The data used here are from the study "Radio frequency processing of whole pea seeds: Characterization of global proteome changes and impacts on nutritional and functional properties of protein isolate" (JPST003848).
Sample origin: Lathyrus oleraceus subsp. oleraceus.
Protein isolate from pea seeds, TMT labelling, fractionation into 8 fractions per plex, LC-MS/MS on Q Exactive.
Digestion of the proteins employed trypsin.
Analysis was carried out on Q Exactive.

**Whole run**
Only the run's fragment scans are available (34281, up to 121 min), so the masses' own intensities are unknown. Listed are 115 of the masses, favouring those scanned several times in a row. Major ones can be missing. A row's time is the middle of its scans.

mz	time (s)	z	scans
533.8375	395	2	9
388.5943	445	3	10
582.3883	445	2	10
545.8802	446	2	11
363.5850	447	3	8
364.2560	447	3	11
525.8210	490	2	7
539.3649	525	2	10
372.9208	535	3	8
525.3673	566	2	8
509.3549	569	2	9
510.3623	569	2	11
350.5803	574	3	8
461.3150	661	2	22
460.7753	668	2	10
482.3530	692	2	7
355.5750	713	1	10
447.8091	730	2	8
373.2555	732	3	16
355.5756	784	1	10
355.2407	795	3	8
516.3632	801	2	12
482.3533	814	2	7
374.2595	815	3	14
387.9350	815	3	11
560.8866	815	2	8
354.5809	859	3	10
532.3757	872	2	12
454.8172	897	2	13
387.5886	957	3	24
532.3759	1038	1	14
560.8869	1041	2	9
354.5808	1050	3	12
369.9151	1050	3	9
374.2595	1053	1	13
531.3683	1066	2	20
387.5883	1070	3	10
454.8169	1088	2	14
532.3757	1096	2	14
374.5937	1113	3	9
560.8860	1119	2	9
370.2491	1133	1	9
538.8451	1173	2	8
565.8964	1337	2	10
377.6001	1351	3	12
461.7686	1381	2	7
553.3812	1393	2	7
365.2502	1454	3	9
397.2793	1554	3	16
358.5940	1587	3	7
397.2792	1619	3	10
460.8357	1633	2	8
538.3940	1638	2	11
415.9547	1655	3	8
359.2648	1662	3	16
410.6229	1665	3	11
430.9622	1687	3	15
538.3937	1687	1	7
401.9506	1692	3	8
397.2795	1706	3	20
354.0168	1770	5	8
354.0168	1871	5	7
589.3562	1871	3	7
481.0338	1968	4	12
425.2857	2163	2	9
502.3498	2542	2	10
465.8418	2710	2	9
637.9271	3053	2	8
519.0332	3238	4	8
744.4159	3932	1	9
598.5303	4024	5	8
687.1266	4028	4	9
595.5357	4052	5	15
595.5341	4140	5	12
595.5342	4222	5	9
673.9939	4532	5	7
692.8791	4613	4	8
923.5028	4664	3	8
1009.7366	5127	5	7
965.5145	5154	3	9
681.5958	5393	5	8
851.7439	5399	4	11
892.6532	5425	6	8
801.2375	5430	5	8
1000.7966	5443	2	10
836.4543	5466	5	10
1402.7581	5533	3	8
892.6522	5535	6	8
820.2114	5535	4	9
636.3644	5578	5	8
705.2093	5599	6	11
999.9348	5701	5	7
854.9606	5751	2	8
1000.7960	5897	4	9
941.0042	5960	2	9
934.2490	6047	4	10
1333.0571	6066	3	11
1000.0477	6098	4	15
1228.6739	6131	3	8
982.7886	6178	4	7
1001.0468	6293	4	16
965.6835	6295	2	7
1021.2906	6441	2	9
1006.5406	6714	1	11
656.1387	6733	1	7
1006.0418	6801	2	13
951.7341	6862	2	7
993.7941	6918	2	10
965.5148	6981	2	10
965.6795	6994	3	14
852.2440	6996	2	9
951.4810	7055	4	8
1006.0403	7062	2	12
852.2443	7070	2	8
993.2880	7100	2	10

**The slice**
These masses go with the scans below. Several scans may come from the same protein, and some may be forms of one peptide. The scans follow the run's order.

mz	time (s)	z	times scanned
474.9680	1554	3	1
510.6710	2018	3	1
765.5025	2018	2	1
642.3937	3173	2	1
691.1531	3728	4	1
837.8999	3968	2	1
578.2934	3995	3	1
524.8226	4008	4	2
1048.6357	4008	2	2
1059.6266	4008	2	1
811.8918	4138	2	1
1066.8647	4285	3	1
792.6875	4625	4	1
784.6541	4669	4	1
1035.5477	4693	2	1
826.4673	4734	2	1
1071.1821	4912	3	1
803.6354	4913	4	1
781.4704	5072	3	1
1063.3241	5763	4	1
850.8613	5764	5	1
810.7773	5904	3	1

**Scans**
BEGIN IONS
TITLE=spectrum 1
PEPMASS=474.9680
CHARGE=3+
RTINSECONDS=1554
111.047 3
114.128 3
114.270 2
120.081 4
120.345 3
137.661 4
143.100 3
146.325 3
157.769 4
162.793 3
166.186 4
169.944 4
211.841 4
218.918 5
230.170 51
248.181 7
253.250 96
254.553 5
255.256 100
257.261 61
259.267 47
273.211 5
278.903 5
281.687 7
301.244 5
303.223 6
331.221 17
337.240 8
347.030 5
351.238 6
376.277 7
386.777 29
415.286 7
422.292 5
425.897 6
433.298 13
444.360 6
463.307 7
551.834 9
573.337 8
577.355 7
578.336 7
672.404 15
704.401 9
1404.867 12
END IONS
Likeliest peptide: no peptide assigned

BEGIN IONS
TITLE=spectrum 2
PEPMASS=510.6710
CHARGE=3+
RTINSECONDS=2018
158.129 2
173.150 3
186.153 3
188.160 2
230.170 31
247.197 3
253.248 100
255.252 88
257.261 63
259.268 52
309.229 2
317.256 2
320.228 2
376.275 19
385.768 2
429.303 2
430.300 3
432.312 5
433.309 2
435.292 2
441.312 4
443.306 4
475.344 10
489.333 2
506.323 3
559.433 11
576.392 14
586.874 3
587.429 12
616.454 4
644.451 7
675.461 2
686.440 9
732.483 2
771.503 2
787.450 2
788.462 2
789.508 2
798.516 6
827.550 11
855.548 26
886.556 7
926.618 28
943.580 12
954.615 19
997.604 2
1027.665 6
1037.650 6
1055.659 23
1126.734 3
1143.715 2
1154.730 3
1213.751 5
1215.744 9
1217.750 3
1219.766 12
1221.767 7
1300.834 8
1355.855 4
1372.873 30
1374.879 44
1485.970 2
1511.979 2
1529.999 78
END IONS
Likeliest peptide: (+229.16)-K(+229.16)GPGGVTVK(+229.16)
Certainty: firm
Source protein: Profilin (KIW84_070526, A0A9D4VGF9)
Peak labels: [(1529.999, "p"), (230.170, "cleaved tag"), (926.618, "a6"), (855.548, "b5"), (1055.659, "b7"), (954.615, "b6"), (376.275, "y1"), (576.392, "y3"), (587.429, "b1"), (943.580, "y8"), (559.433, "a1"), (827.550, "a5"), (475.344, "y2"), (644.451, "b2"), (886.556, "y7"), (1037.650, "b7-H2O"), (1027.665, "a7"), (616.454, "a2"), (1126.734, "a8"), (1154.730, "b8"), (732.483, "y5"), (789.508, "y6"), (675.461, "y4")]

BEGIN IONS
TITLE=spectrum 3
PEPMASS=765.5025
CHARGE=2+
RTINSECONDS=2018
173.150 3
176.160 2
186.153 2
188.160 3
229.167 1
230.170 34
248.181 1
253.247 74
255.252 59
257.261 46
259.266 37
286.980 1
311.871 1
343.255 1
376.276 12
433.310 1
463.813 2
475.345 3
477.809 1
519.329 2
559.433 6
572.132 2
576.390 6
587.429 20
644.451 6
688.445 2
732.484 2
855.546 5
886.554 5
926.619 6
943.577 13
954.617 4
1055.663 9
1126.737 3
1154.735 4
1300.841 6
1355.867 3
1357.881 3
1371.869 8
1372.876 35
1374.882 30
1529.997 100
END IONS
Same neutral mass as scan 2, in a different charge state and at about the same time. The peaks in common include that scan's b7, b8, y1, y2, y3, y5, y7 and y8.
Likeliest peptide: (+229.16)-K(+229.16)GPGGVTVK(+229.16)
Certainty: firm
Source protein: Profilin (KIW84_070526, A0A9D4VGF9)
Peak labels: [(1529.997, "p"), (230.170, "cleaved tag"), (587.429, "b1"), (943.577, "y8"), (376.276, "y1"), (1055.663, "b7"), (576.390, "y3"), (644.451, "b2"), (926.619, "a6"), (559.433, "a1"), (886.554, "y7"), (855.546, "b5"), (954.617, "b6"), (1154.735, "b8"), (1126.737, "a8"), (475.345, "y2"), (732.484, "y5"), (519.329, "b7-H2O++"), (477.809, "b6++")]

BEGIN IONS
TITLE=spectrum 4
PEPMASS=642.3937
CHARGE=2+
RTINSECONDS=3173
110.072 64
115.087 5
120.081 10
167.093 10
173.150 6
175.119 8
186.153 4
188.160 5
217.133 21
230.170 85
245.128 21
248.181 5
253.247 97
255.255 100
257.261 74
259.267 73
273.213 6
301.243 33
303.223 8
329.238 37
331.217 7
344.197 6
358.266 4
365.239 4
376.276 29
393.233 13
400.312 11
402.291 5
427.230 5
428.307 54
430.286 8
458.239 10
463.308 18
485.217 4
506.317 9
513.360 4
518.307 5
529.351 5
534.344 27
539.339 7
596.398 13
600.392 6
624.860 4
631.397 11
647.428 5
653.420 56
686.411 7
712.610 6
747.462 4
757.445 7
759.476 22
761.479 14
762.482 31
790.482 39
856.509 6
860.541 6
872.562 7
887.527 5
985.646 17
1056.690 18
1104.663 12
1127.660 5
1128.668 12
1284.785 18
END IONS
Likeliest peptide: (+229.16)-YIFPSAK(+229.16)
Certainty: fair
Source protein: Alpha-N-acetylglucosaminidase tim-barrel domain-containing protein (KIW84_014084, A0A9D5GYN9), if the peptide is right
Peak labels: [(230.170, "cleaved tag"), (376.276, "y1"), (534.344, "y3"), (393.233, "b1"), (631.397, "y4"), (120.081, "imm(F)"), (506.317, "b2"), (430.286, "y2-NH3"), (365.239, "a1"), (358.266, "y1-H2O")]

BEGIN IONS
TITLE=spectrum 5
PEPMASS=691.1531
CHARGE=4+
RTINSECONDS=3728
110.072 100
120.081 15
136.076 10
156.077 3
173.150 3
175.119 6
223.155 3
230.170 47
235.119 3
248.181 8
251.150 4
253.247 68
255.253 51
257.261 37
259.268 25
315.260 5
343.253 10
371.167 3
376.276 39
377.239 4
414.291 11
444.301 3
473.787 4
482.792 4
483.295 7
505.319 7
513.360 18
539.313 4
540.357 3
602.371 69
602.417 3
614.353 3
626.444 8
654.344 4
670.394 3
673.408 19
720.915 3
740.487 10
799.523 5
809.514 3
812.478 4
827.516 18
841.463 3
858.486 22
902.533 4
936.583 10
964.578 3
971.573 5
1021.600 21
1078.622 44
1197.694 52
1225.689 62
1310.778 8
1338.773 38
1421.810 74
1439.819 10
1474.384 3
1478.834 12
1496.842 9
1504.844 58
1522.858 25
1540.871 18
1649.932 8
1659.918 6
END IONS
Likeliest peptide: (+229.16)-IAVLGGSHGGFLTTHLIGQAPEK(+229.16)
Certainty: firm
Source protein: acylaminoacyl-peptidase (KIW84_063256, A0A9D5A9E3)
Peak labels: [(110.072, "imm(H)"), (1421.810, "b13-H2O"), (602.371, "y3"), (1225.689, "b11"), (1197.694, "a11"), (230.170, "cleaved tag"), (1078.622, "b10"), (376.276, "y1"), (1338.773, "b12"), (1522.858, "b14-H2O"), (858.486, "y6"), (1021.600, "b9"), (673.408, "y4"), (827.516, "b7"), (513.360, "b3"), (1540.871, "b14"), (120.081, "imm(F)"), (414.291, "b2"), (343.253, "b1"), (740.487, "b6"), (936.583, "a8"), (1439.819, "b13"), (1310.778, "a12"), (626.444, "b4"), (505.319, "y2"), (1659.918, "b15-H2O"), (971.573, "y7"), (315.260, "a1"), (799.523, "a7"), (473.787, "b8-H2O++"), (251.150, "HL internal"), (482.792, "b8++"), (964.578, "b8"), (841.463, "y6-NH3"), (809.514, "b7-H2O"), (223.155, "HL-CO internal")]

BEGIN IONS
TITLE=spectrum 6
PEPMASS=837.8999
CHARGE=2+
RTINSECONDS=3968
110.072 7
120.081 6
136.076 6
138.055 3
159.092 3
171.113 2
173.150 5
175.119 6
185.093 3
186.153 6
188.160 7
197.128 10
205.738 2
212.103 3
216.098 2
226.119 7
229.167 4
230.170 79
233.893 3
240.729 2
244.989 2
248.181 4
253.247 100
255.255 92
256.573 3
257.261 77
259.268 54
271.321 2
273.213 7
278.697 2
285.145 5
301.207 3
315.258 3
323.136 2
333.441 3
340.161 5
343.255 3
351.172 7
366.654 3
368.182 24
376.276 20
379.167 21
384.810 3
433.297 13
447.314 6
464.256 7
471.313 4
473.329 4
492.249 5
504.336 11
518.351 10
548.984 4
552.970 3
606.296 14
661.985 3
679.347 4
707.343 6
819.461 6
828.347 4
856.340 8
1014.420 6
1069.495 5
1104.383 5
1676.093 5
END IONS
Likeliest peptide: [+229.1629]-C[+45.9877]LNTC[+45.9877]WEAGK[+229.1629]
Certainty: good
Source protein: Glucosidase 2 subunit beta (KIW84_073428, A0A9D4VNM4)
Peak labels: [(230.170, "cleaved tag"), (379.167, "b1"), (376.276, "y1"), (606.296, "b3"), (433.297, "y2"), (504.336, "y3"), (856.340, "b5"), (351.172, "a1"), (464.256, "a2"), (819.461, "y5"), (707.343, "b4"), (1069.495, "y7"), (492.249, "b2"), (828.347, "a5"), (679.347, "a4"), (159.092, "imm(W)")]

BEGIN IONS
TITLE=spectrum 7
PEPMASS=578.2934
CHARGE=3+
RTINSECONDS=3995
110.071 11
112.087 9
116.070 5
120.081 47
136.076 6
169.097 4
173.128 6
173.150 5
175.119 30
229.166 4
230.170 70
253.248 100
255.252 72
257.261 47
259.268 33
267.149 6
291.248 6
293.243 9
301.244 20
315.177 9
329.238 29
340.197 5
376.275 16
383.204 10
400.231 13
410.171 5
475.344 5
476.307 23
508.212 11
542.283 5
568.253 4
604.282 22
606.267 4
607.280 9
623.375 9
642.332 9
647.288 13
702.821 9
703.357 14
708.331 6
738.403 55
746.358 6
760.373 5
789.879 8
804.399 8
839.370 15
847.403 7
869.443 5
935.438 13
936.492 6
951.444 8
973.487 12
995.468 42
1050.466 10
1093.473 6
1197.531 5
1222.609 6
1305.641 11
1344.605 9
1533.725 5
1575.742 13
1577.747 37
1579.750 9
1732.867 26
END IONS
Likeliest peptide: not identified

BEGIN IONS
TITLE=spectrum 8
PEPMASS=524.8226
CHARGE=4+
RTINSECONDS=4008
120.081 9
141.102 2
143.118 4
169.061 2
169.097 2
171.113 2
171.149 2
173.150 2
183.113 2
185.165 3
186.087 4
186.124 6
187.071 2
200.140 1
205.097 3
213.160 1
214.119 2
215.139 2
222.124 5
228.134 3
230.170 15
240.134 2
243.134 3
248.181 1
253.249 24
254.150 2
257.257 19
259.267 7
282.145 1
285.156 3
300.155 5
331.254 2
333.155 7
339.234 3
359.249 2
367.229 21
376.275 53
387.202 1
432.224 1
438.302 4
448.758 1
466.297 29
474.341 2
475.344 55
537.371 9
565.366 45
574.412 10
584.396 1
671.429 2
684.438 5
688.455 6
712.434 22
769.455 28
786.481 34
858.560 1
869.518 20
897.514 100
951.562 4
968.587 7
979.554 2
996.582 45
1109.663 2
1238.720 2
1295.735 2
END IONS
Likeliest peptide: (+229.16)-HVVFGQVIEGLNVVK(+229.16)
Certainty: firm
Source protein: Peptidyl-prolyl cis-trans isomerase (KIW84_074055, A0A9D4VQB0)
Peak labels: [(897.514, "b6"), (475.344, "y2"), (376.275, "y1"), (565.366, "b3"), (996.582, "b7"), (466.297, "b2"), (769.455, "b5"), (712.434, "b4"), (367.229, "b1"), (869.518, "a6"), (230.170, "cleaved tag"), (574.412, "y3"), (120.081, "imm(F)"), (537.371, "a3"), (968.587, "a7"), (333.155, "FGQ internal"), (186.124, "NV-CO internal"), (688.455, "y4"), (300.155, "IEG internal"), (684.438, "a4"), (143.118, "GL-CO internal"), (186.087, "GQ internal"), (438.302, "a2"), (243.134, "IE internal"), (205.097, "FG internal"), (185.165, "VI-CO internal"), (339.234, "a1"), (228.134, "QV internal"), (285.156, "GQV internal"), (1109.663, "b8"), (979.554, "b7-NH3"), (214.119, "NV internal"), (671.429, "y4-NH3"), (1295.735, "b10"), (171.113, "GL internal"), (187.071, "EG internal"), (215.139, "IE-CO internal"), (359.249, "y1-NH3"), (169.061, "EG-H2O internal"), (1238.720, "b9"), (282.145, "IEG-H2O internal"), (432.224, "VFGQ internal"), (213.160, "VI internal"), (858.560, "y6"), (200.140, "QV-CO internal")]

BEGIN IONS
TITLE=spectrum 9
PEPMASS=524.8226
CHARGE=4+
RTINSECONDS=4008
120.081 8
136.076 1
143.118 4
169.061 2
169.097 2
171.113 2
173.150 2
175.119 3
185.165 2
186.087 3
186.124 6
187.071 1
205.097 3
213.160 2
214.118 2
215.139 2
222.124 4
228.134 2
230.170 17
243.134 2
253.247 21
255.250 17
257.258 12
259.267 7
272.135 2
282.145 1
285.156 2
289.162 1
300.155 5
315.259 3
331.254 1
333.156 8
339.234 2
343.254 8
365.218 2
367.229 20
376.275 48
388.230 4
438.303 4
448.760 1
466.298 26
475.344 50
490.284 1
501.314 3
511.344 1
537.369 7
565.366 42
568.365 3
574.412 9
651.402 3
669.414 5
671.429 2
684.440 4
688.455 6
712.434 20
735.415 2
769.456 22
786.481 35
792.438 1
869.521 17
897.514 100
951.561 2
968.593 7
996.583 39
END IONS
Same precursor as scan 8 and at about the same time. The peaks in common include that scan's b4, b5, b6, b7, y1, y2, y3 and y4.
Likeliest peptide: (+229.16)-HVVFGQVIEGLNVVK(+229.16)
Certainty: firm
Source protein: Peptidyl-prolyl cis-trans isomerase (KIW84_074055, A0A9D4VQB0)
Peak labels: [(897.514, "b6"), (475.344, "y2"), (376.275, "y1"), (565.366, "b3"), (996.583, "b7"), (466.298, "b2"), (769.456, "b5"), (367.229, "b1"), (712.434, "b4"), (230.170, "cleaved tag"), (869.521, "a6"), (574.412, "y3"), (120.081, "imm(F)"), (333.156, "FGQ internal"), (537.369, "a3"), (968.593, "a7"), (688.455, "y4"), (186.124, "NV-CO internal"), (300.155, "IEG internal"), (684.440, "a4"), (143.118, "GL-CO internal"), (438.303, "a2"), (205.097, "FG internal"), (186.087, "GQ internal"), (339.234, "a1"), (243.134, "IE internal"), (171.113, "GL internal"), (228.134, "QV internal"), (185.165, "VI-CO internal"), (285.156, "GQV internal"), (213.160, "VI internal"), (214.118, "NV internal"), (169.061, "EG-H2O internal"), (215.139, "IE-CO internal"), (671.429, "y4-NH3"), (282.145, "IEG-H2O internal"), (187.071, "EG internal"), (490.284, "b7-NH3++")]

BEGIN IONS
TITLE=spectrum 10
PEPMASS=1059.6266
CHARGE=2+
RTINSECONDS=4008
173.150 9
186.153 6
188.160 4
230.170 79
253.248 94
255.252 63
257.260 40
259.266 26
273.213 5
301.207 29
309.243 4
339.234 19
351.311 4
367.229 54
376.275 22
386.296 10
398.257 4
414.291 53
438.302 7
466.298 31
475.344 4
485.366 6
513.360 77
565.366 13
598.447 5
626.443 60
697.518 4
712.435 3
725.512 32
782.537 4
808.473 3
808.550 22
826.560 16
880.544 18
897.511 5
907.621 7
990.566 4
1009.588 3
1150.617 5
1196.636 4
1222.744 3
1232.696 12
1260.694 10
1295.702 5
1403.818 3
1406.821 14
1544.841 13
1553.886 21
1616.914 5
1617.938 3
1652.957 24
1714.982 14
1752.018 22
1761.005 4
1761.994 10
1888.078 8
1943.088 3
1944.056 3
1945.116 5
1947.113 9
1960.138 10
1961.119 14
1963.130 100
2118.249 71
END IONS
Against scan 8, the neutral mass is about 21.98 Da heavier. Shared peaks include that scan's b1, b2, b3, b4, b6, y1 and y2. Shifted by that mass: scan 8's b9 to 1260.694.
Likeliest peptide: (+229.16)-HVVFGQVIEGLNVVK(+229.16) with a sodium ion in place of a proton (+21.982 Da); the site is not settled
Certainty: good
Source protein: Peptidyl-prolyl cis-trans isomerase (KIW84_074055, A0A9D4VQB0)
Peak labels: [(230.170, "cleaved tag"), (2118.249, "p"), (367.229, "b1"), (466.298, "b2"), (1652.957, "y13"), (376.275, "y1"), (1752.018, "y14"), (1553.886, "y12"), (339.234, "a1"), (1406.821, "y11"), (1544.841, "b12"), (565.366, "b3"), (1232.696, "a9"), (1260.694, "b9"), (438.302, "a2"), (897.511, "b6"), (475.344, "y2"), (712.435, "b4"), (1009.588, "y7")]

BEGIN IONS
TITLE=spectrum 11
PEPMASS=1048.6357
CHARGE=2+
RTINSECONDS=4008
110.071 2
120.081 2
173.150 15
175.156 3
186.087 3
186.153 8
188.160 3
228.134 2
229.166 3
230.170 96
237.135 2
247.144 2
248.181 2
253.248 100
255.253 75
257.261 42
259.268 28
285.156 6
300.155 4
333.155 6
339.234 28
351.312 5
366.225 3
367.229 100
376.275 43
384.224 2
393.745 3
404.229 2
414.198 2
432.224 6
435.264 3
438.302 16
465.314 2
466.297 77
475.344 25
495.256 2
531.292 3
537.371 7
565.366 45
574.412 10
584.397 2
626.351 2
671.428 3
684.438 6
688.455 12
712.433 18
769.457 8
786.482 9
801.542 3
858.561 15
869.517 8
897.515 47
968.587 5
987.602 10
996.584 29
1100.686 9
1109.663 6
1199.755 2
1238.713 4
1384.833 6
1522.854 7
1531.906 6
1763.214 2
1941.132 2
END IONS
The same neutral mass as scan 8, in a different charge state and at about the same time. Recurring here: that scan's b7, b8, b9, y1, y2, y3, y4 and y6.
Likeliest peptide: (+229.16)-HVVFGQVIEGLNVVK(+229.16)
Certainty: firm
Source protein: Peptidyl-prolyl cis-trans isomerase (KIW84_074055, A0A9D4VQB0)
Peak labels: [(367.229, "b1"), (230.170, "cleaved tag"), (466.297, "b2"), (897.515, "b6"), (565.366, "b3"), (376.275, "y1"), (996.584, "b7"), (339.234, "a1"), (475.344, "y2"), (712.433, "b4"), (438.302, "a2"), (858.561, "y6"), (688.455, "y4"), (574.412, "y3"), (987.602, "y7"), (1100.686, "y8"), (869.517, "a6"), (769.457, "b5"), (537.371, "a3"), (1522.854, "b12"), (432.224, "VFGQ internal"), (333.155, "FGQ internal"), (684.438, "a4"), (1109.663, "b8"), (1384.833, "y11"), (1531.906, "y12"), (285.156, "GQV internal"), (968.587, "a7"), (1238.713, "b9"), (300.155, "IEG internal"), (186.087, "GQ internal"), (801.542, "y5"), (671.428, "y4-NH3"), (1199.755, "y9"), (384.224, "GLNV internal"), (247.144, "VF internal"), (110.071, "imm(H)"), (120.081, "imm(F)"), (228.134, "QV internal"), (414.198, "EGLN internal")]

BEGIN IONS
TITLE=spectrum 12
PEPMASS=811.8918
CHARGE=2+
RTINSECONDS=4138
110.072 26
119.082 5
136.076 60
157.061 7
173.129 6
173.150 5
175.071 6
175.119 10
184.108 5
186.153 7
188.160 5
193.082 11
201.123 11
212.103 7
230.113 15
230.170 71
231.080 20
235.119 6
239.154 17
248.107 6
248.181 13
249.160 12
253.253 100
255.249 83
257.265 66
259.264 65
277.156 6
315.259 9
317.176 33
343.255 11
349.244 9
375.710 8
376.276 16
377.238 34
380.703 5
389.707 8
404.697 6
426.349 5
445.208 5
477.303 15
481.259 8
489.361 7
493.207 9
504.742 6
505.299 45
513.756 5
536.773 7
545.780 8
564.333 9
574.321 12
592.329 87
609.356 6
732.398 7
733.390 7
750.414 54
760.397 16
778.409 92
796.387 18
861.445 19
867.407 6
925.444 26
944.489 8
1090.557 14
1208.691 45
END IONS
Likeliest peptide: (+229.16)-FQSWM(+15.99)TQYLSS
Certainty: firm
Source protein: Dienelactone hydrolase domain-containing protein (KIW84_075466, A0A9D4VWR4)
Peak labels: [(778.409, "b4"), (592.329, "b3"), (230.170, "cleaved tag"), (136.076, "imm(Y)"), (750.414, "a4"), (505.299, "b2"), (377.238, "b1"), (925.444, "b5"), (861.445, "b5-CH4SO"), (760.397, "b4-H2O"), (477.303, "a2"), (1090.557, "b7-CH4SO"), (574.321, "b3-H2O"), (193.082, "y2"), (564.333, "a3"), (349.244, "a1"), (175.071, "y2-H2O")]

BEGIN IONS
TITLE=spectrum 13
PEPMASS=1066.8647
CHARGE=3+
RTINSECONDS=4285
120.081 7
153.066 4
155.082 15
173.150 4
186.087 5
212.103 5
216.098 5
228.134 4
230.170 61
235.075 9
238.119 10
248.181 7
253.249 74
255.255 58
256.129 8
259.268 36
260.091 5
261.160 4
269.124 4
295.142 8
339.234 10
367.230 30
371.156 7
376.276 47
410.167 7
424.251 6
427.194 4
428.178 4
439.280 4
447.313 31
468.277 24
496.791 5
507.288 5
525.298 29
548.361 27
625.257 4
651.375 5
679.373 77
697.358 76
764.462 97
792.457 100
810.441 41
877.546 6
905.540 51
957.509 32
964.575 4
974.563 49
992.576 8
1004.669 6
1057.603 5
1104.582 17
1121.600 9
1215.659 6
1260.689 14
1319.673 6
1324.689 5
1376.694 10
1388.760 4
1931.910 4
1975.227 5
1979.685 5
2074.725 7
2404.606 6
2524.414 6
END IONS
Likeliest peptide: [+229.1629]-HTGPGILSM[+15.9949]ANAGPGTN[+0.9840]GSQFFIC[+45.9877]TAK[+229.1629]
Certainty: good
Source protein: Peptidyl-prolyl cis-trans isomerase (KIW84_074055, A0A9D4VQB0)
Peak labels: [(792.457, "b6"), (764.462, "a6"), (679.373, "b5"), (697.358, "y4"), (230.170, "cleaved tag"), (905.540, "b7"), (974.563, "b8-H2O"), (376.276, "y1"), (810.441, "y5"), (957.509, "y6"), (447.313, "y2"), (367.230, "b1"), (525.298, "b3"), (548.361, "y3"), (468.277, "b2"), (1104.582, "y7"), (155.082, "GP internal"), (1260.689, "b11-CH4SO"), (1376.694, "y10"), (238.119, "TGP-H2O internal"), (339.234, "a1"), (1121.600, "b9-H2O"), (235.075, "SM[+15.9949] internal"), (256.129, "TGP internal"), (992.576, "b8"), (295.142, "FF internal"), (120.081, "imm(F)"), (371.156, "PGTN[+0.9840] internal"), (1319.673, "y9"), (877.546, "a7"), (496.791, "b8++"), (186.087, "AN internal"), (651.375, "a5"), (216.098, "SQ internal"), (212.103, "GPG internal"), (507.288, "b3-H2O"), (1324.689, "b11"), (428.178, "PGTN[+0.9840]G internal"), (964.575, "a8"), (261.160, "FI internal")]

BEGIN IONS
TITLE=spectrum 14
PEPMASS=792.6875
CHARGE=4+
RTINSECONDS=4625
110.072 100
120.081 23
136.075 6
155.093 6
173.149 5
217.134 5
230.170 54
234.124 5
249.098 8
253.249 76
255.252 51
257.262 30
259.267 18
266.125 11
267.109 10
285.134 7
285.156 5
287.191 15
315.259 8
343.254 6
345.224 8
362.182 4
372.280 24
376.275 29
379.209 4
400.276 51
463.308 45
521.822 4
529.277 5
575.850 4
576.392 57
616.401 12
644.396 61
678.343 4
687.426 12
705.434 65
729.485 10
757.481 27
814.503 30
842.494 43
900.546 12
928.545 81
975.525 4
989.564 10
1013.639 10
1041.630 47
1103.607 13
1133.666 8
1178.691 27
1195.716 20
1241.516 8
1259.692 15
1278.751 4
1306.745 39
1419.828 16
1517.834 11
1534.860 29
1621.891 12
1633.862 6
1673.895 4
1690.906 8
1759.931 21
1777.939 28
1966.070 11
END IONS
Likeliest peptide: (+229.16)-GLPFIGNLHQLDSSSLGVNFHELSK(+229.16)
Certainty: firm
Source protein: Cytochrome P450 (KIW84_021764, A0A9D5B4E5)
Peak labels: [(110.072, "imm(H)"), (928.545, "b7"), (705.434, "y4"), (644.396, "b4"), (576.392, "y3"), (230.170, "cleaved tag"), (400.276, "b2"), (1041.630, "b8"), (463.308, "y2"), (842.494, "y5"), (1306.745, "b10"), (814.503, "b6"), (376.275, "y1"), (1534.860, "b12"), (1777.939, "b15-H2O"), (757.481, "b5"), (1178.691, "b9"), (372.280, "a2"), (120.081, "imm(F)"), (1419.828, "b11"), (1259.692, "y9"), (287.191, "b1"), (1103.607, "y7"), (1621.891, "b13"), (687.426, "y4-H2O"), (616.401, "a4"), (900.546, "a7"), (266.125, "HQ internal"), (1966.070, "b17"), (1517.834, "b12-NH3"), (989.564, "y6"), (729.485, "a5"), (267.109, "HE internal"), (1013.639, "a8"), (249.098, "HE-H2O internal"), (1690.906, "b14-H2O"), (285.134, "FH internal"), (1633.862, "y13"), (529.277, "PFIGN internal"), (285.156, "IGN internal"), (1278.751, "a10"), (379.209, "LHQ internal")]

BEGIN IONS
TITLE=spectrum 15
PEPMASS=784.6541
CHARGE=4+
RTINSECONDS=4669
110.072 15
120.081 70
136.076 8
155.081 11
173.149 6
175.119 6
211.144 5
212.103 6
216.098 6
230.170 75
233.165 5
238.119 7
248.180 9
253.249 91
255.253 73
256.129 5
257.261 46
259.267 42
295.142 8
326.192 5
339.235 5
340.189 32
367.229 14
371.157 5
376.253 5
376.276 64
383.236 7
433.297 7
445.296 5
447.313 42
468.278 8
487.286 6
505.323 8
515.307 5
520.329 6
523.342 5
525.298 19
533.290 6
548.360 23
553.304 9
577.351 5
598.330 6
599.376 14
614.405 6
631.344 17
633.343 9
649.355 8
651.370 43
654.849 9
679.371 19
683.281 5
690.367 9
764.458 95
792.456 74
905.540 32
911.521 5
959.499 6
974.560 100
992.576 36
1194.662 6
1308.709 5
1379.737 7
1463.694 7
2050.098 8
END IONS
Against scan 13, the neutral mass is about 62.98 Da lighter. Shared peaks include scan 13's b3, b5, b6, b7, b8, y1, y2 and y3.
Likeliest peptide: [+229.1629]-HTGPGILSMANAGPGTNGSQFFICTAK[+229.1629]
Certainty: good
Source protein: Peptidyl-prolyl cis-trans isomerase (KIW84_074055, A0A9D4VQB0)
Peak labels: [(974.560, "b8-H2O"), (764.458, "y5"), (230.170, "cleaved tag"), (792.456, "b6"), (120.081, "imm(F)"), (376.276, "y1"), (651.370, "y4"), (447.313, "y2"), (992.576, "b8"), (340.189, "b5++"), (905.540, "b7"), (548.360, "y3"), (679.371, "b5"), (525.298, "b3"), (110.072, "imm(H)"), (367.229, "b1"), (155.081, "GP internal"), (553.304, "b9-H2O++"), (690.367, "b12++"), (654.849, "b11++"), (468.278, "b2"), (295.142, "FF internal"), (238.119, "TGP-H2O internal"), (1379.737, "b12"), (216.098, "TN internal"), (212.103, "GPG internal"), (256.129, "TGP internal"), (326.192, "y4++"), (911.521, "y6"), (339.235, "a1")]

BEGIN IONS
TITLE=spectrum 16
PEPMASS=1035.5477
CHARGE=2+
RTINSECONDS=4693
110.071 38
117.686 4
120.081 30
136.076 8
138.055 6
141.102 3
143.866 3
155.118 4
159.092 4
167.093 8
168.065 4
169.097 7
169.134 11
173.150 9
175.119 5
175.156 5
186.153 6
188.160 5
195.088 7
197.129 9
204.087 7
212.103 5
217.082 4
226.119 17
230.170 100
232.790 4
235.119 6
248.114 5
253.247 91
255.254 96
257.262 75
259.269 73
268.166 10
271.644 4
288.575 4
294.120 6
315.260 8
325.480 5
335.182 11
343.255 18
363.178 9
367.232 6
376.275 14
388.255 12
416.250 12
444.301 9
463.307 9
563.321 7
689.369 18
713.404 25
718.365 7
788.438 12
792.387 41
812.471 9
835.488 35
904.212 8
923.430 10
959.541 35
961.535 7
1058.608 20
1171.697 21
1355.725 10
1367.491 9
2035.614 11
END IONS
Likeliest peptide: (+229.16)-WFNDMVNVPFQSK(+229.16)
Certainty: firm
Source protein: Nucleobase-ascorbate transporter 6 (KIW84_041799, A0A9D4X9K3)
Peak labels: [(230.170, "cleaved tag"), (792.387, "b4"), (835.488, "y5"), (120.081, "imm(F)"), (376.275, "y1"), (388.255, "a1"), (416.250, "b1"), (923.430, "b5"), (463.307, "y2"), (563.321, "b2"), (159.092, "imm(W)")]

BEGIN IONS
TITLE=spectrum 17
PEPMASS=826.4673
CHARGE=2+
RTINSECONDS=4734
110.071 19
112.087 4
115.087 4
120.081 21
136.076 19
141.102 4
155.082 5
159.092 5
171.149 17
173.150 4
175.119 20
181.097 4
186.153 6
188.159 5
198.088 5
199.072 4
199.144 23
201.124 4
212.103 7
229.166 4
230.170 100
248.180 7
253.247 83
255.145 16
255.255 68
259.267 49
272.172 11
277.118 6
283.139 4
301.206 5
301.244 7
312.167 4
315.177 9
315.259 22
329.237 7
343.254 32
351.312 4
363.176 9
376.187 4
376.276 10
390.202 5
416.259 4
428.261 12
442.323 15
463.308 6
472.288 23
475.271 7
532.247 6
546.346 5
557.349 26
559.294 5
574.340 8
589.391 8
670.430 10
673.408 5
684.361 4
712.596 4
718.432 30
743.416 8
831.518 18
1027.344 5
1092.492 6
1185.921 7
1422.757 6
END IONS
Likeliest peptide: (+229.16)-IVFELYADVTPR
Certainty: firm
Source protein: Peptidyl-prolyl cis-trans isomerase (KIW84_074055, A0A9D4VQB0)
Peak labels: [(230.170, "cleaved tag"), (343.254, "b1"), (718.432, "b4"), (472.288, "y4"), (315.259, "a1"), (120.081, "imm(F)"), (175.119, "y1"), (136.076, "imm(Y)"), (831.518, "b5"), (255.145, "y2-NH3"), (442.323, "b2"), (272.172, "y2"), (589.391, "b3"), (390.202, "FEL internal"), (376.187, "VFE internal"), (112.087, "imm(R-NH3)")]

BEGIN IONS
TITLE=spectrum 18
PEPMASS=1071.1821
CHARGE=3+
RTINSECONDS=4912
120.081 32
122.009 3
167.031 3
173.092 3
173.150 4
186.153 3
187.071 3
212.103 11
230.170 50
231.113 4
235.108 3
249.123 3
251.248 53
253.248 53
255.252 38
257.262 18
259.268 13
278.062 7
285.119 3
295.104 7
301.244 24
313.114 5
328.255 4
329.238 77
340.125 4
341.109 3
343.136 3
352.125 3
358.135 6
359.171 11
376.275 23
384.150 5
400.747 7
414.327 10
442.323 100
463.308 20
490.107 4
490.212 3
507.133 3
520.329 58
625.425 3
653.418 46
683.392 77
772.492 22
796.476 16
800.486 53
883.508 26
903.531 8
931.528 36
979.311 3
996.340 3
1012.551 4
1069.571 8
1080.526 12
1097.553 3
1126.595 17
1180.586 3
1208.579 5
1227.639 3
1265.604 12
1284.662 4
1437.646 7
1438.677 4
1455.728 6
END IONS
Likeliest peptide: [+229.1629]-VIPNFMC[+45.9877]QGGDFTAGNGTGGESIYGSK[+229.1629]
Certainty: good
Source protein: Peptidyl-prolyl cis-trans isomerase (KIW84_074055, A0A9D4VQB0)
Peak labels: [(442.323, "b2"), (329.238, "b1"), (683.392, "y4"), (520.329, "y3"), (800.486, "b5"), (230.170, "cleaved tag"), (653.418, "b4"), (931.528, "b6"), (120.081, "imm(F)"), (883.508, "y6"), (301.244, "a1"), (376.275, "y1"), (772.492, "a5"), (463.308, "y2"), (1126.595, "y9"), (796.476, "y5"), (1080.526, "b7"), (1265.604, "b9"), (212.103, "PN internal"), (359.171, "PNF internal"), (414.327, "a2"), (903.531, "a6"), (1069.571, "y8"), (278.062, "C[+45.9877]Q internal"), (1437.646, "b11"), (1455.728, "y13"), (358.135, "QGGD internal"), (1208.579, "b8"), (1012.551, "y7"), (231.113, "FT-H2O internal"), (1284.662, "y11"), (1227.639, "y10"), (625.425, "a4"), (490.212, "PNFM internal"), (1180.586, "a8"), (173.092, "TA internal"), (249.123, "FT internal"), (187.071, "GE internal")]

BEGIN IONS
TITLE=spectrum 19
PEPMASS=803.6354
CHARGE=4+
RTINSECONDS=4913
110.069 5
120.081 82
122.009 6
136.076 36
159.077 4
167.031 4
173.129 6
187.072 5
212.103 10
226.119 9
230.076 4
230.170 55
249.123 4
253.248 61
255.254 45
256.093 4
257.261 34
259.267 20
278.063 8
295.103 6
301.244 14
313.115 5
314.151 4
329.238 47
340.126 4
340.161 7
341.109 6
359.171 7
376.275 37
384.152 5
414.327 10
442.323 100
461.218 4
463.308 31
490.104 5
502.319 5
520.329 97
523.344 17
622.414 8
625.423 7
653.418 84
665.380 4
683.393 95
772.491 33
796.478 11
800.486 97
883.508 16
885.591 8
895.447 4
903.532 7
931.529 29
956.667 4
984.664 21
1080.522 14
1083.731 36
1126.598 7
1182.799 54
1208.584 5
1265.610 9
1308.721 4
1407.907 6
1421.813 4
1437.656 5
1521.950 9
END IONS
The same neutral mass as scan 18, in a different charge state and at about the same time. Shared peaks include scan 18's b11, y1, y2, y3, y4, y5, y6 and y9.
Likeliest peptide: [+229.1629]-VIPNFMC[+45.9877]QGGDFTAGNGTGGESIYGSK[+229.1629]
Certainty: good
Source protein: Peptidyl-prolyl cis-trans isomerase (KIW84_074055, A0A9D4VQB0)
Peak labels: [(442.323, "b2"), (520.329, "y3"), (800.486, "b5"), (683.393, "y4"), (653.418, "b4"), (120.081, "imm(F)"), (230.170, "cleaved tag"), (329.238, "b1"), (376.275, "y1"), (136.076, "imm(Y)"), (772.491, "a5"), (463.308, "y2"), (931.529, "b6"), (883.508, "y6"), (1080.522, "b7"), (301.244, "a1"), (796.478, "y5"), (414.327, "a2"), (212.103, "PN internal"), (1265.610, "b9"), (278.063, "C[+45.9877]Q internal"), (1126.598, "y9"), (625.423, "a4"), (359.171, "PNF internal"), (903.532, "a6"), (1437.656, "b11"), (502.319, "y3-H2O"), (187.072, "GE internal"), (1208.584, "b8"), (249.123, "FT internal"), (665.380, "y4-H2O"), (159.077, "GT internal"), (230.076, "GGD internal")]

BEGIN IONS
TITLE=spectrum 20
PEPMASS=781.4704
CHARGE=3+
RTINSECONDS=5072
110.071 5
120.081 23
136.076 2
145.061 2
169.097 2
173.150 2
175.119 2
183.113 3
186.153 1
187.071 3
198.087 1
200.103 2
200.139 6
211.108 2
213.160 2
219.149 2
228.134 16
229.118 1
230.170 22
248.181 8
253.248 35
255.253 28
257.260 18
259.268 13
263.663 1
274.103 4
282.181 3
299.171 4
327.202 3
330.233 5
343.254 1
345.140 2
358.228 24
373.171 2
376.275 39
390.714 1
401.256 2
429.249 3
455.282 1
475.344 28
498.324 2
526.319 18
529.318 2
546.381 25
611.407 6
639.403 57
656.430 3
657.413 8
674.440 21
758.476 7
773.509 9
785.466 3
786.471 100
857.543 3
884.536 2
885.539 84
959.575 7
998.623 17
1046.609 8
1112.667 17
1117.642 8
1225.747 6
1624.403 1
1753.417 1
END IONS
Likeliest peptide: (+229.16)-QPALFVINIASGEVQAVK(+229.16)
Certainty: firm
Source protein: acylaminoacyl-peptidase (KIW84_063256, A0A9D5A9E3)
Peak labels: [(786.471, "b5"), (885.539, "b6"), (639.403, "b4"), (376.275, "y1"), (475.344, "y2"), (546.381, "y3"), (358.228, "b1"), (120.081, "imm(F)"), (230.170, "cleaved tag"), (674.440, "y4"), (526.319, "b3"), (998.623, "b7"), (1112.667, "b8"), (228.134, "IN internal"), (773.509, "y5"), (657.413, "y4-NH3"), (1046.609, "y8"), (1117.642, "y9"), (959.575, "y7"), (758.476, "a5"), (1225.747, "b9"), (611.407, "a4"), (200.139, "IN-CO internal"), (330.233, "a1"), (274.103, "SGE internal"), (299.171, "NIA internal"), (857.543, "a6"), (187.071, "GE internal"), (282.181, "PAL internal"), (327.202, "VIN internal"), (656.430, "y4-H2O"), (429.249, "PALF internal"), (169.097, "PA internal"), (211.108, "EV-H2O internal"), (145.061, "SG internal"), (884.536, "y6-H2O"), (200.103, "QA internal"), (345.140, "ASGE internal"), (373.171, "SGEV internal"), (213.160, "VI internal"), (498.324, "a3"), (455.282, "b2"), (229.118, "EV internal")]

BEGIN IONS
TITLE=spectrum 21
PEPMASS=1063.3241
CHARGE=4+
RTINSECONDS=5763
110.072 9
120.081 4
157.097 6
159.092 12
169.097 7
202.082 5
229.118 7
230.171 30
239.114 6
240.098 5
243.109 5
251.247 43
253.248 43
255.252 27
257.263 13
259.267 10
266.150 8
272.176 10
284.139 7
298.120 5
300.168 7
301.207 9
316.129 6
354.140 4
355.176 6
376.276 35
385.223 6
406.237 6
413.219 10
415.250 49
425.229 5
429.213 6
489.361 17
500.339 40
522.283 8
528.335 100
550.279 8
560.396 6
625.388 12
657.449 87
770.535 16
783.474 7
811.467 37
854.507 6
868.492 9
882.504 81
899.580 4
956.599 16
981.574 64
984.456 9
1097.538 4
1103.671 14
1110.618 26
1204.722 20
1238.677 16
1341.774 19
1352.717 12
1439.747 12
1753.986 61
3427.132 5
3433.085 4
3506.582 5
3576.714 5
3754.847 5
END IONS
Likeliest peptide: (+229.16)-ANIPWAVEQNSTTLEWLVQSPPAFHTFGELPAIK(+229.16)
Certainty: firm
Source protein: Cytochrome c oxidase subunit 1 (COX1, P12786)
Peak labels: [(528.335, "b3"), (657.449, "y4"), (882.504, "b6"), (981.574, "b7"), (1753.986, "y14"), (415.250, "b2"), (500.339, "a3"), (811.467, "b5"), (376.276, "y1"), (230.171, "cleaved tag"), (1110.618, "b8"), (1204.722, "y9"), (1341.774, "y10"), (489.361, "y2"), (770.535, "y5"), (1238.677, "b9"), (956.599, "y7"), (1103.671, "y8"), (1439.747, "b11"), (159.092, "imm(W)"), (1352.717, "b10"), (625.388, "b4"), (413.219, "PPAF internal"), (868.492, "y14-H2O++"), (110.072, "imm(H)"), (301.207, "b1"), (550.279, "PPAFH internal"), (266.150, "PPA internal"), (783.474, "a5"), (284.139, "PW internal"), (169.097, "PA internal"), (229.118, "VE internal"), (355.176, "PWA internal"), (239.114, "HT internal"), (560.396, "y3"), (854.507, "a6"), (316.129, "EW internal"), (429.213, "LEW internal"), (243.109, "QN internal"), (298.120, "EW-H2O internal"), (202.082, "NS internal"), (120.081, "imm(F)"), (899.580, "y6")]

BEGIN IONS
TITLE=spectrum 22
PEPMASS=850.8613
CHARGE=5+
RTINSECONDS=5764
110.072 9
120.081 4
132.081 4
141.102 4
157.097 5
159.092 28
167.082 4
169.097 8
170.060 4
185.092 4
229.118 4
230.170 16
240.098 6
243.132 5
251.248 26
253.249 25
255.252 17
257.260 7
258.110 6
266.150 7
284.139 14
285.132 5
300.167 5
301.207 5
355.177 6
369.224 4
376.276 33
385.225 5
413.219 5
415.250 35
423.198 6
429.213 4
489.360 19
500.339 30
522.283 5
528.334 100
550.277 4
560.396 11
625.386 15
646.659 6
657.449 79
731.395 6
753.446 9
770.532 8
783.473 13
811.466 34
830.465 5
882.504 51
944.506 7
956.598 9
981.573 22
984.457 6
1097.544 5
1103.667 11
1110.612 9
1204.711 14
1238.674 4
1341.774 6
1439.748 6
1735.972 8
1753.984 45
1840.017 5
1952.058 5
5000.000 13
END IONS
Same neutral mass as scan 21, in a different charge state and at about the same time. Recurring here: scan 21's y3, y4, y5, y7, y8, y9, y10 and y14.
Likeliest peptide: (+229.16)-ANIPWAVEQNSTTLEWLVQSPPAFHTFGELPAIK(+229.16)
Certainty: firm
Source protein: Cytochrome c oxidase subunit 1 (COX1, P12786)
Peak labels: [(528.334, "b3"), (657.449, "y4"), (882.504, "b6"), (1753.984, "y14"), (415.250, "b2"), (811.466, "b5"), (376.276, "y1"), (500.339, "a3"), (159.092, "imm(W)"), (981.573, "b7"), (489.360, "y2"), (230.170, "cleaved tag"), (625.386, "b4"), (1204.711, "y9"), (284.139, "PW internal"), (783.473, "a5"), (560.396, "y3"), (1103.667, "y8"), (1110.612, "b8"), (956.598, "y7"), (110.072, "imm(H)"), (169.097, "PA internal"), (770.532, "y5"), (1735.972, "y14-H2O"), (266.150, "PPA internal"), (240.098, "EQ-H2O internal"), (1439.748, "b11"), (355.177, "PWA internal"), (1341.774, "y10"), (258.110, "EQ internal"), (243.132, "LE internal"), (1952.058, "y16-NH3"), (413.219, "PPAF internal"), (301.207, "b1"), (157.097, "SP-CO internal"), (285.132, "FH internal"), (1238.674, "b9"), (167.082, "SP-H2O internal"), (229.118, "VE internal"), (185.092, "SP internal"), (550.277, "PPAFH internal"), (141.102, "PA-CO internal"), (429.213, "LEW internal"), (120.081, "imm(F)")]

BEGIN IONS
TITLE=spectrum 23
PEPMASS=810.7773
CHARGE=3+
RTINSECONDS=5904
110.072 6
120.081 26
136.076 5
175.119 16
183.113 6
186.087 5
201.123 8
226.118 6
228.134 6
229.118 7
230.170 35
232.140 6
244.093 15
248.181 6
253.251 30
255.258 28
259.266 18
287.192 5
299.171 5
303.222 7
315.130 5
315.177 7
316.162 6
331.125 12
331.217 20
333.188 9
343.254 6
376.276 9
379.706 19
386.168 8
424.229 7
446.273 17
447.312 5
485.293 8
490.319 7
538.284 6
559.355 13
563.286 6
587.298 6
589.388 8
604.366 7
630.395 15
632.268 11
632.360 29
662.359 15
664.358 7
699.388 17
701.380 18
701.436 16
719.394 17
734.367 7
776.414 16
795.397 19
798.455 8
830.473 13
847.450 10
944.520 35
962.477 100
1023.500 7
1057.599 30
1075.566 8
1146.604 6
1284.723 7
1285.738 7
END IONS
Likeliest peptide: (+229.16)-TPGFSGADLANLLNEAAILTGR
Certainty: firm
Source protein: ATP-dependent zinc metalloprotease FTSH 2 (KIW84_014159, A0A9D5BMB7)
Peak labels: [(962.477, "b8"), (230.170, "cleaved tag"), (944.520, "y9"), (1057.599, "y10"), (632.360, "b4"), (120.081, "imm(F)"), (331.217, "b1"), (701.380, "b5-H2O"), (719.394, "b5"), (446.273, "y4"), (776.414, "b6"), (175.119, "y1"), (701.436, "y7"), (630.395, "y6"), (244.093, "NE internal"), (830.473, "y8"), (559.355, "y5"), (331.125, "SGAD internal"), (847.450, "b7"), (333.188, "y3"), (485.293, "b3"), (1075.566, "b9"), (386.168, "NEAA internal"), (201.123, "DL-CO internal"), (604.366, "a4"), (315.177, "y3-H2O"), (229.118, "DL internal"), (1284.723, "y12"), (303.222, "a1"), (232.140, "y2"), (316.162, "y3-NH3"), (228.134, "NL internal"), (1146.604, "b10"), (315.130, "NEA internal"), (186.087, "AN internal"), (299.171, "LAN internal")]

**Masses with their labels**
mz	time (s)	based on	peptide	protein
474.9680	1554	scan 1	no label	-
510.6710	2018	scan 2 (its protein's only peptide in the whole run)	(+229.16)-K(+229.16)GPGGVTVK(+229.16)	Profilin (A0A9D4VGF9) (rests on one peptide)
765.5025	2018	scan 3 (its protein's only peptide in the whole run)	(+229.16)-K(+229.16)GPGGVTVK(+229.16)	Profilin (A0A9D4VGF9) (rests on one peptide)
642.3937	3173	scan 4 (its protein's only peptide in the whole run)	(+229.16)-YIFPSAK(+229.16) (uncertain)	Alpha-N-acetylglucosaminidase tim-barrel domain-containing protein (A0A9D5GYN9), if the peptide is right (rests on one peptide)
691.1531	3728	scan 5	(+229.16)-IAVLGGSHGGFLTTHLIGQAPEK(+229.16)	acylaminoacyl-peptidase (A0A9D5A9E3)
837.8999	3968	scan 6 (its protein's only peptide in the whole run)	[+229.1629]-C[+45.9877]LNTC[+45.9877]WEAGK[+229.1629]	Glucosidase 2 subunit beta (A0A9D4VNM4) (rests on one peptide)
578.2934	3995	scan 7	no label	-
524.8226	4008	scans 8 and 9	(+229.16)-HVVFGQVIEGLNVVK(+229.16)	Peptidyl-prolyl cis-trans isomerase (A0A9D4VQB0)
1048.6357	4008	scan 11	(+229.16)-HVVFGQVIEGLNVVK(+229.16)	Peptidyl-prolyl cis-trans isomerase (A0A9D4VQB0)
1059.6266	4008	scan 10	(+229.16)-HVVFGQVIEGLNVVK(+229.16) with a sodium ion in place of a proton (+21.982 Da) (unlocalised)	Peptidyl-prolyl cis-trans isomerase (A0A9D4VQB0)
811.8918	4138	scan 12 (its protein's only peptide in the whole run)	(+229.16)-FQSWM(+15.99)TQYLSS	Dienelactone hydrolase domain-containing protein (A0A9D4VWR4) (rests on one peptide)
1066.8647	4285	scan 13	[+229.1629]-HTGPGILSM[+15.9949]ANAGPGTN[+0.9840]GSQFFIC[+45.9877]TAK[+229.1629]	Peptidyl-prolyl cis-trans isomerase (A0A9D4VQB0)
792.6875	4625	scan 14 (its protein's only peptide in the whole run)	(+229.16)-GLPFIGNLHQLDSSSLGVNFHELSK(+229.16)	Cytochrome P450 (A0A9D5B4E5) (rests on one peptide)
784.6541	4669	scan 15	[+229.1629]-HTGPGILSMANAGPGTNGSQFFICTAK[+229.1629]	Peptidyl-prolyl cis-trans isomerase (A0A9D4VQB0)
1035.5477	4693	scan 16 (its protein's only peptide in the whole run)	(+229.16)-WFNDMVNVPFQSK(+229.16)	Nucleobase-ascorbate transporter 6 (A0A9D4X9K3) (rests on one peptide)
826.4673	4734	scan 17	(+229.16)-IVFELYADVTPR	Peptidyl-prolyl cis-trans isomerase (A0A9D4VQB0)
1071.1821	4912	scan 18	[+229.1629]-VIPNFMC[+45.9877]QGGDFTAGNGTGGESIYGSK[+229.1629]	Peptidyl-prolyl cis-trans isomerase (A0A9D4VQB0)
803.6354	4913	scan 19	[+229.1629]-VIPNFMC[+45.9877]QGGDFTAGNGTGGESIYGSK[+229.1629]	Peptidyl-prolyl cis-trans isomerase (A0A9D4VQB0)
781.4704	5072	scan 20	(+229.16)-QPALFVINIASGEVQAVK(+229.16)	acylaminoacyl-peptidase (A0A9D5A9E3)
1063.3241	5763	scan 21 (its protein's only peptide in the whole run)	(+229.16)-ANIPWAVEQNSTTLEWLVQSPPAFHTFGELPAIK(+229.16)	COX1 (rests on one peptide)
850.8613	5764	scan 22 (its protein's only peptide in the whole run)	(+229.16)-ANIPWAVEQNSTTLEWLVQSPPAFHTFGELPAIK(+229.16)	COX1 (rests on one peptide)
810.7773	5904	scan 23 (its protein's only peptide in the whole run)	(+229.16)-TPGFSGADLANLLNEAAILTGR	ATP-dependent zinc metalloprotease FTSH 2 (A0A9D5BMB7) (rests on one peptide)

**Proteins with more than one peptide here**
- Scans 5 and 20: 2 peptides of acylaminoacyl-peptidase (KIW84_063256, A0A9D5A9E3). These scans cover residues 270-287 and 669-691 of its 822 residues.
- Scans 8, 9, 10, 11, 13, 15, 17, 18 and 19: 4 peptides of Peptidyl-prolyl cis-trans isomerase (KIW84_074055, A0A9D4VQB0). These scans cover residues 20-31, 63-89, 99-125 and 133-147 of its 172 residues.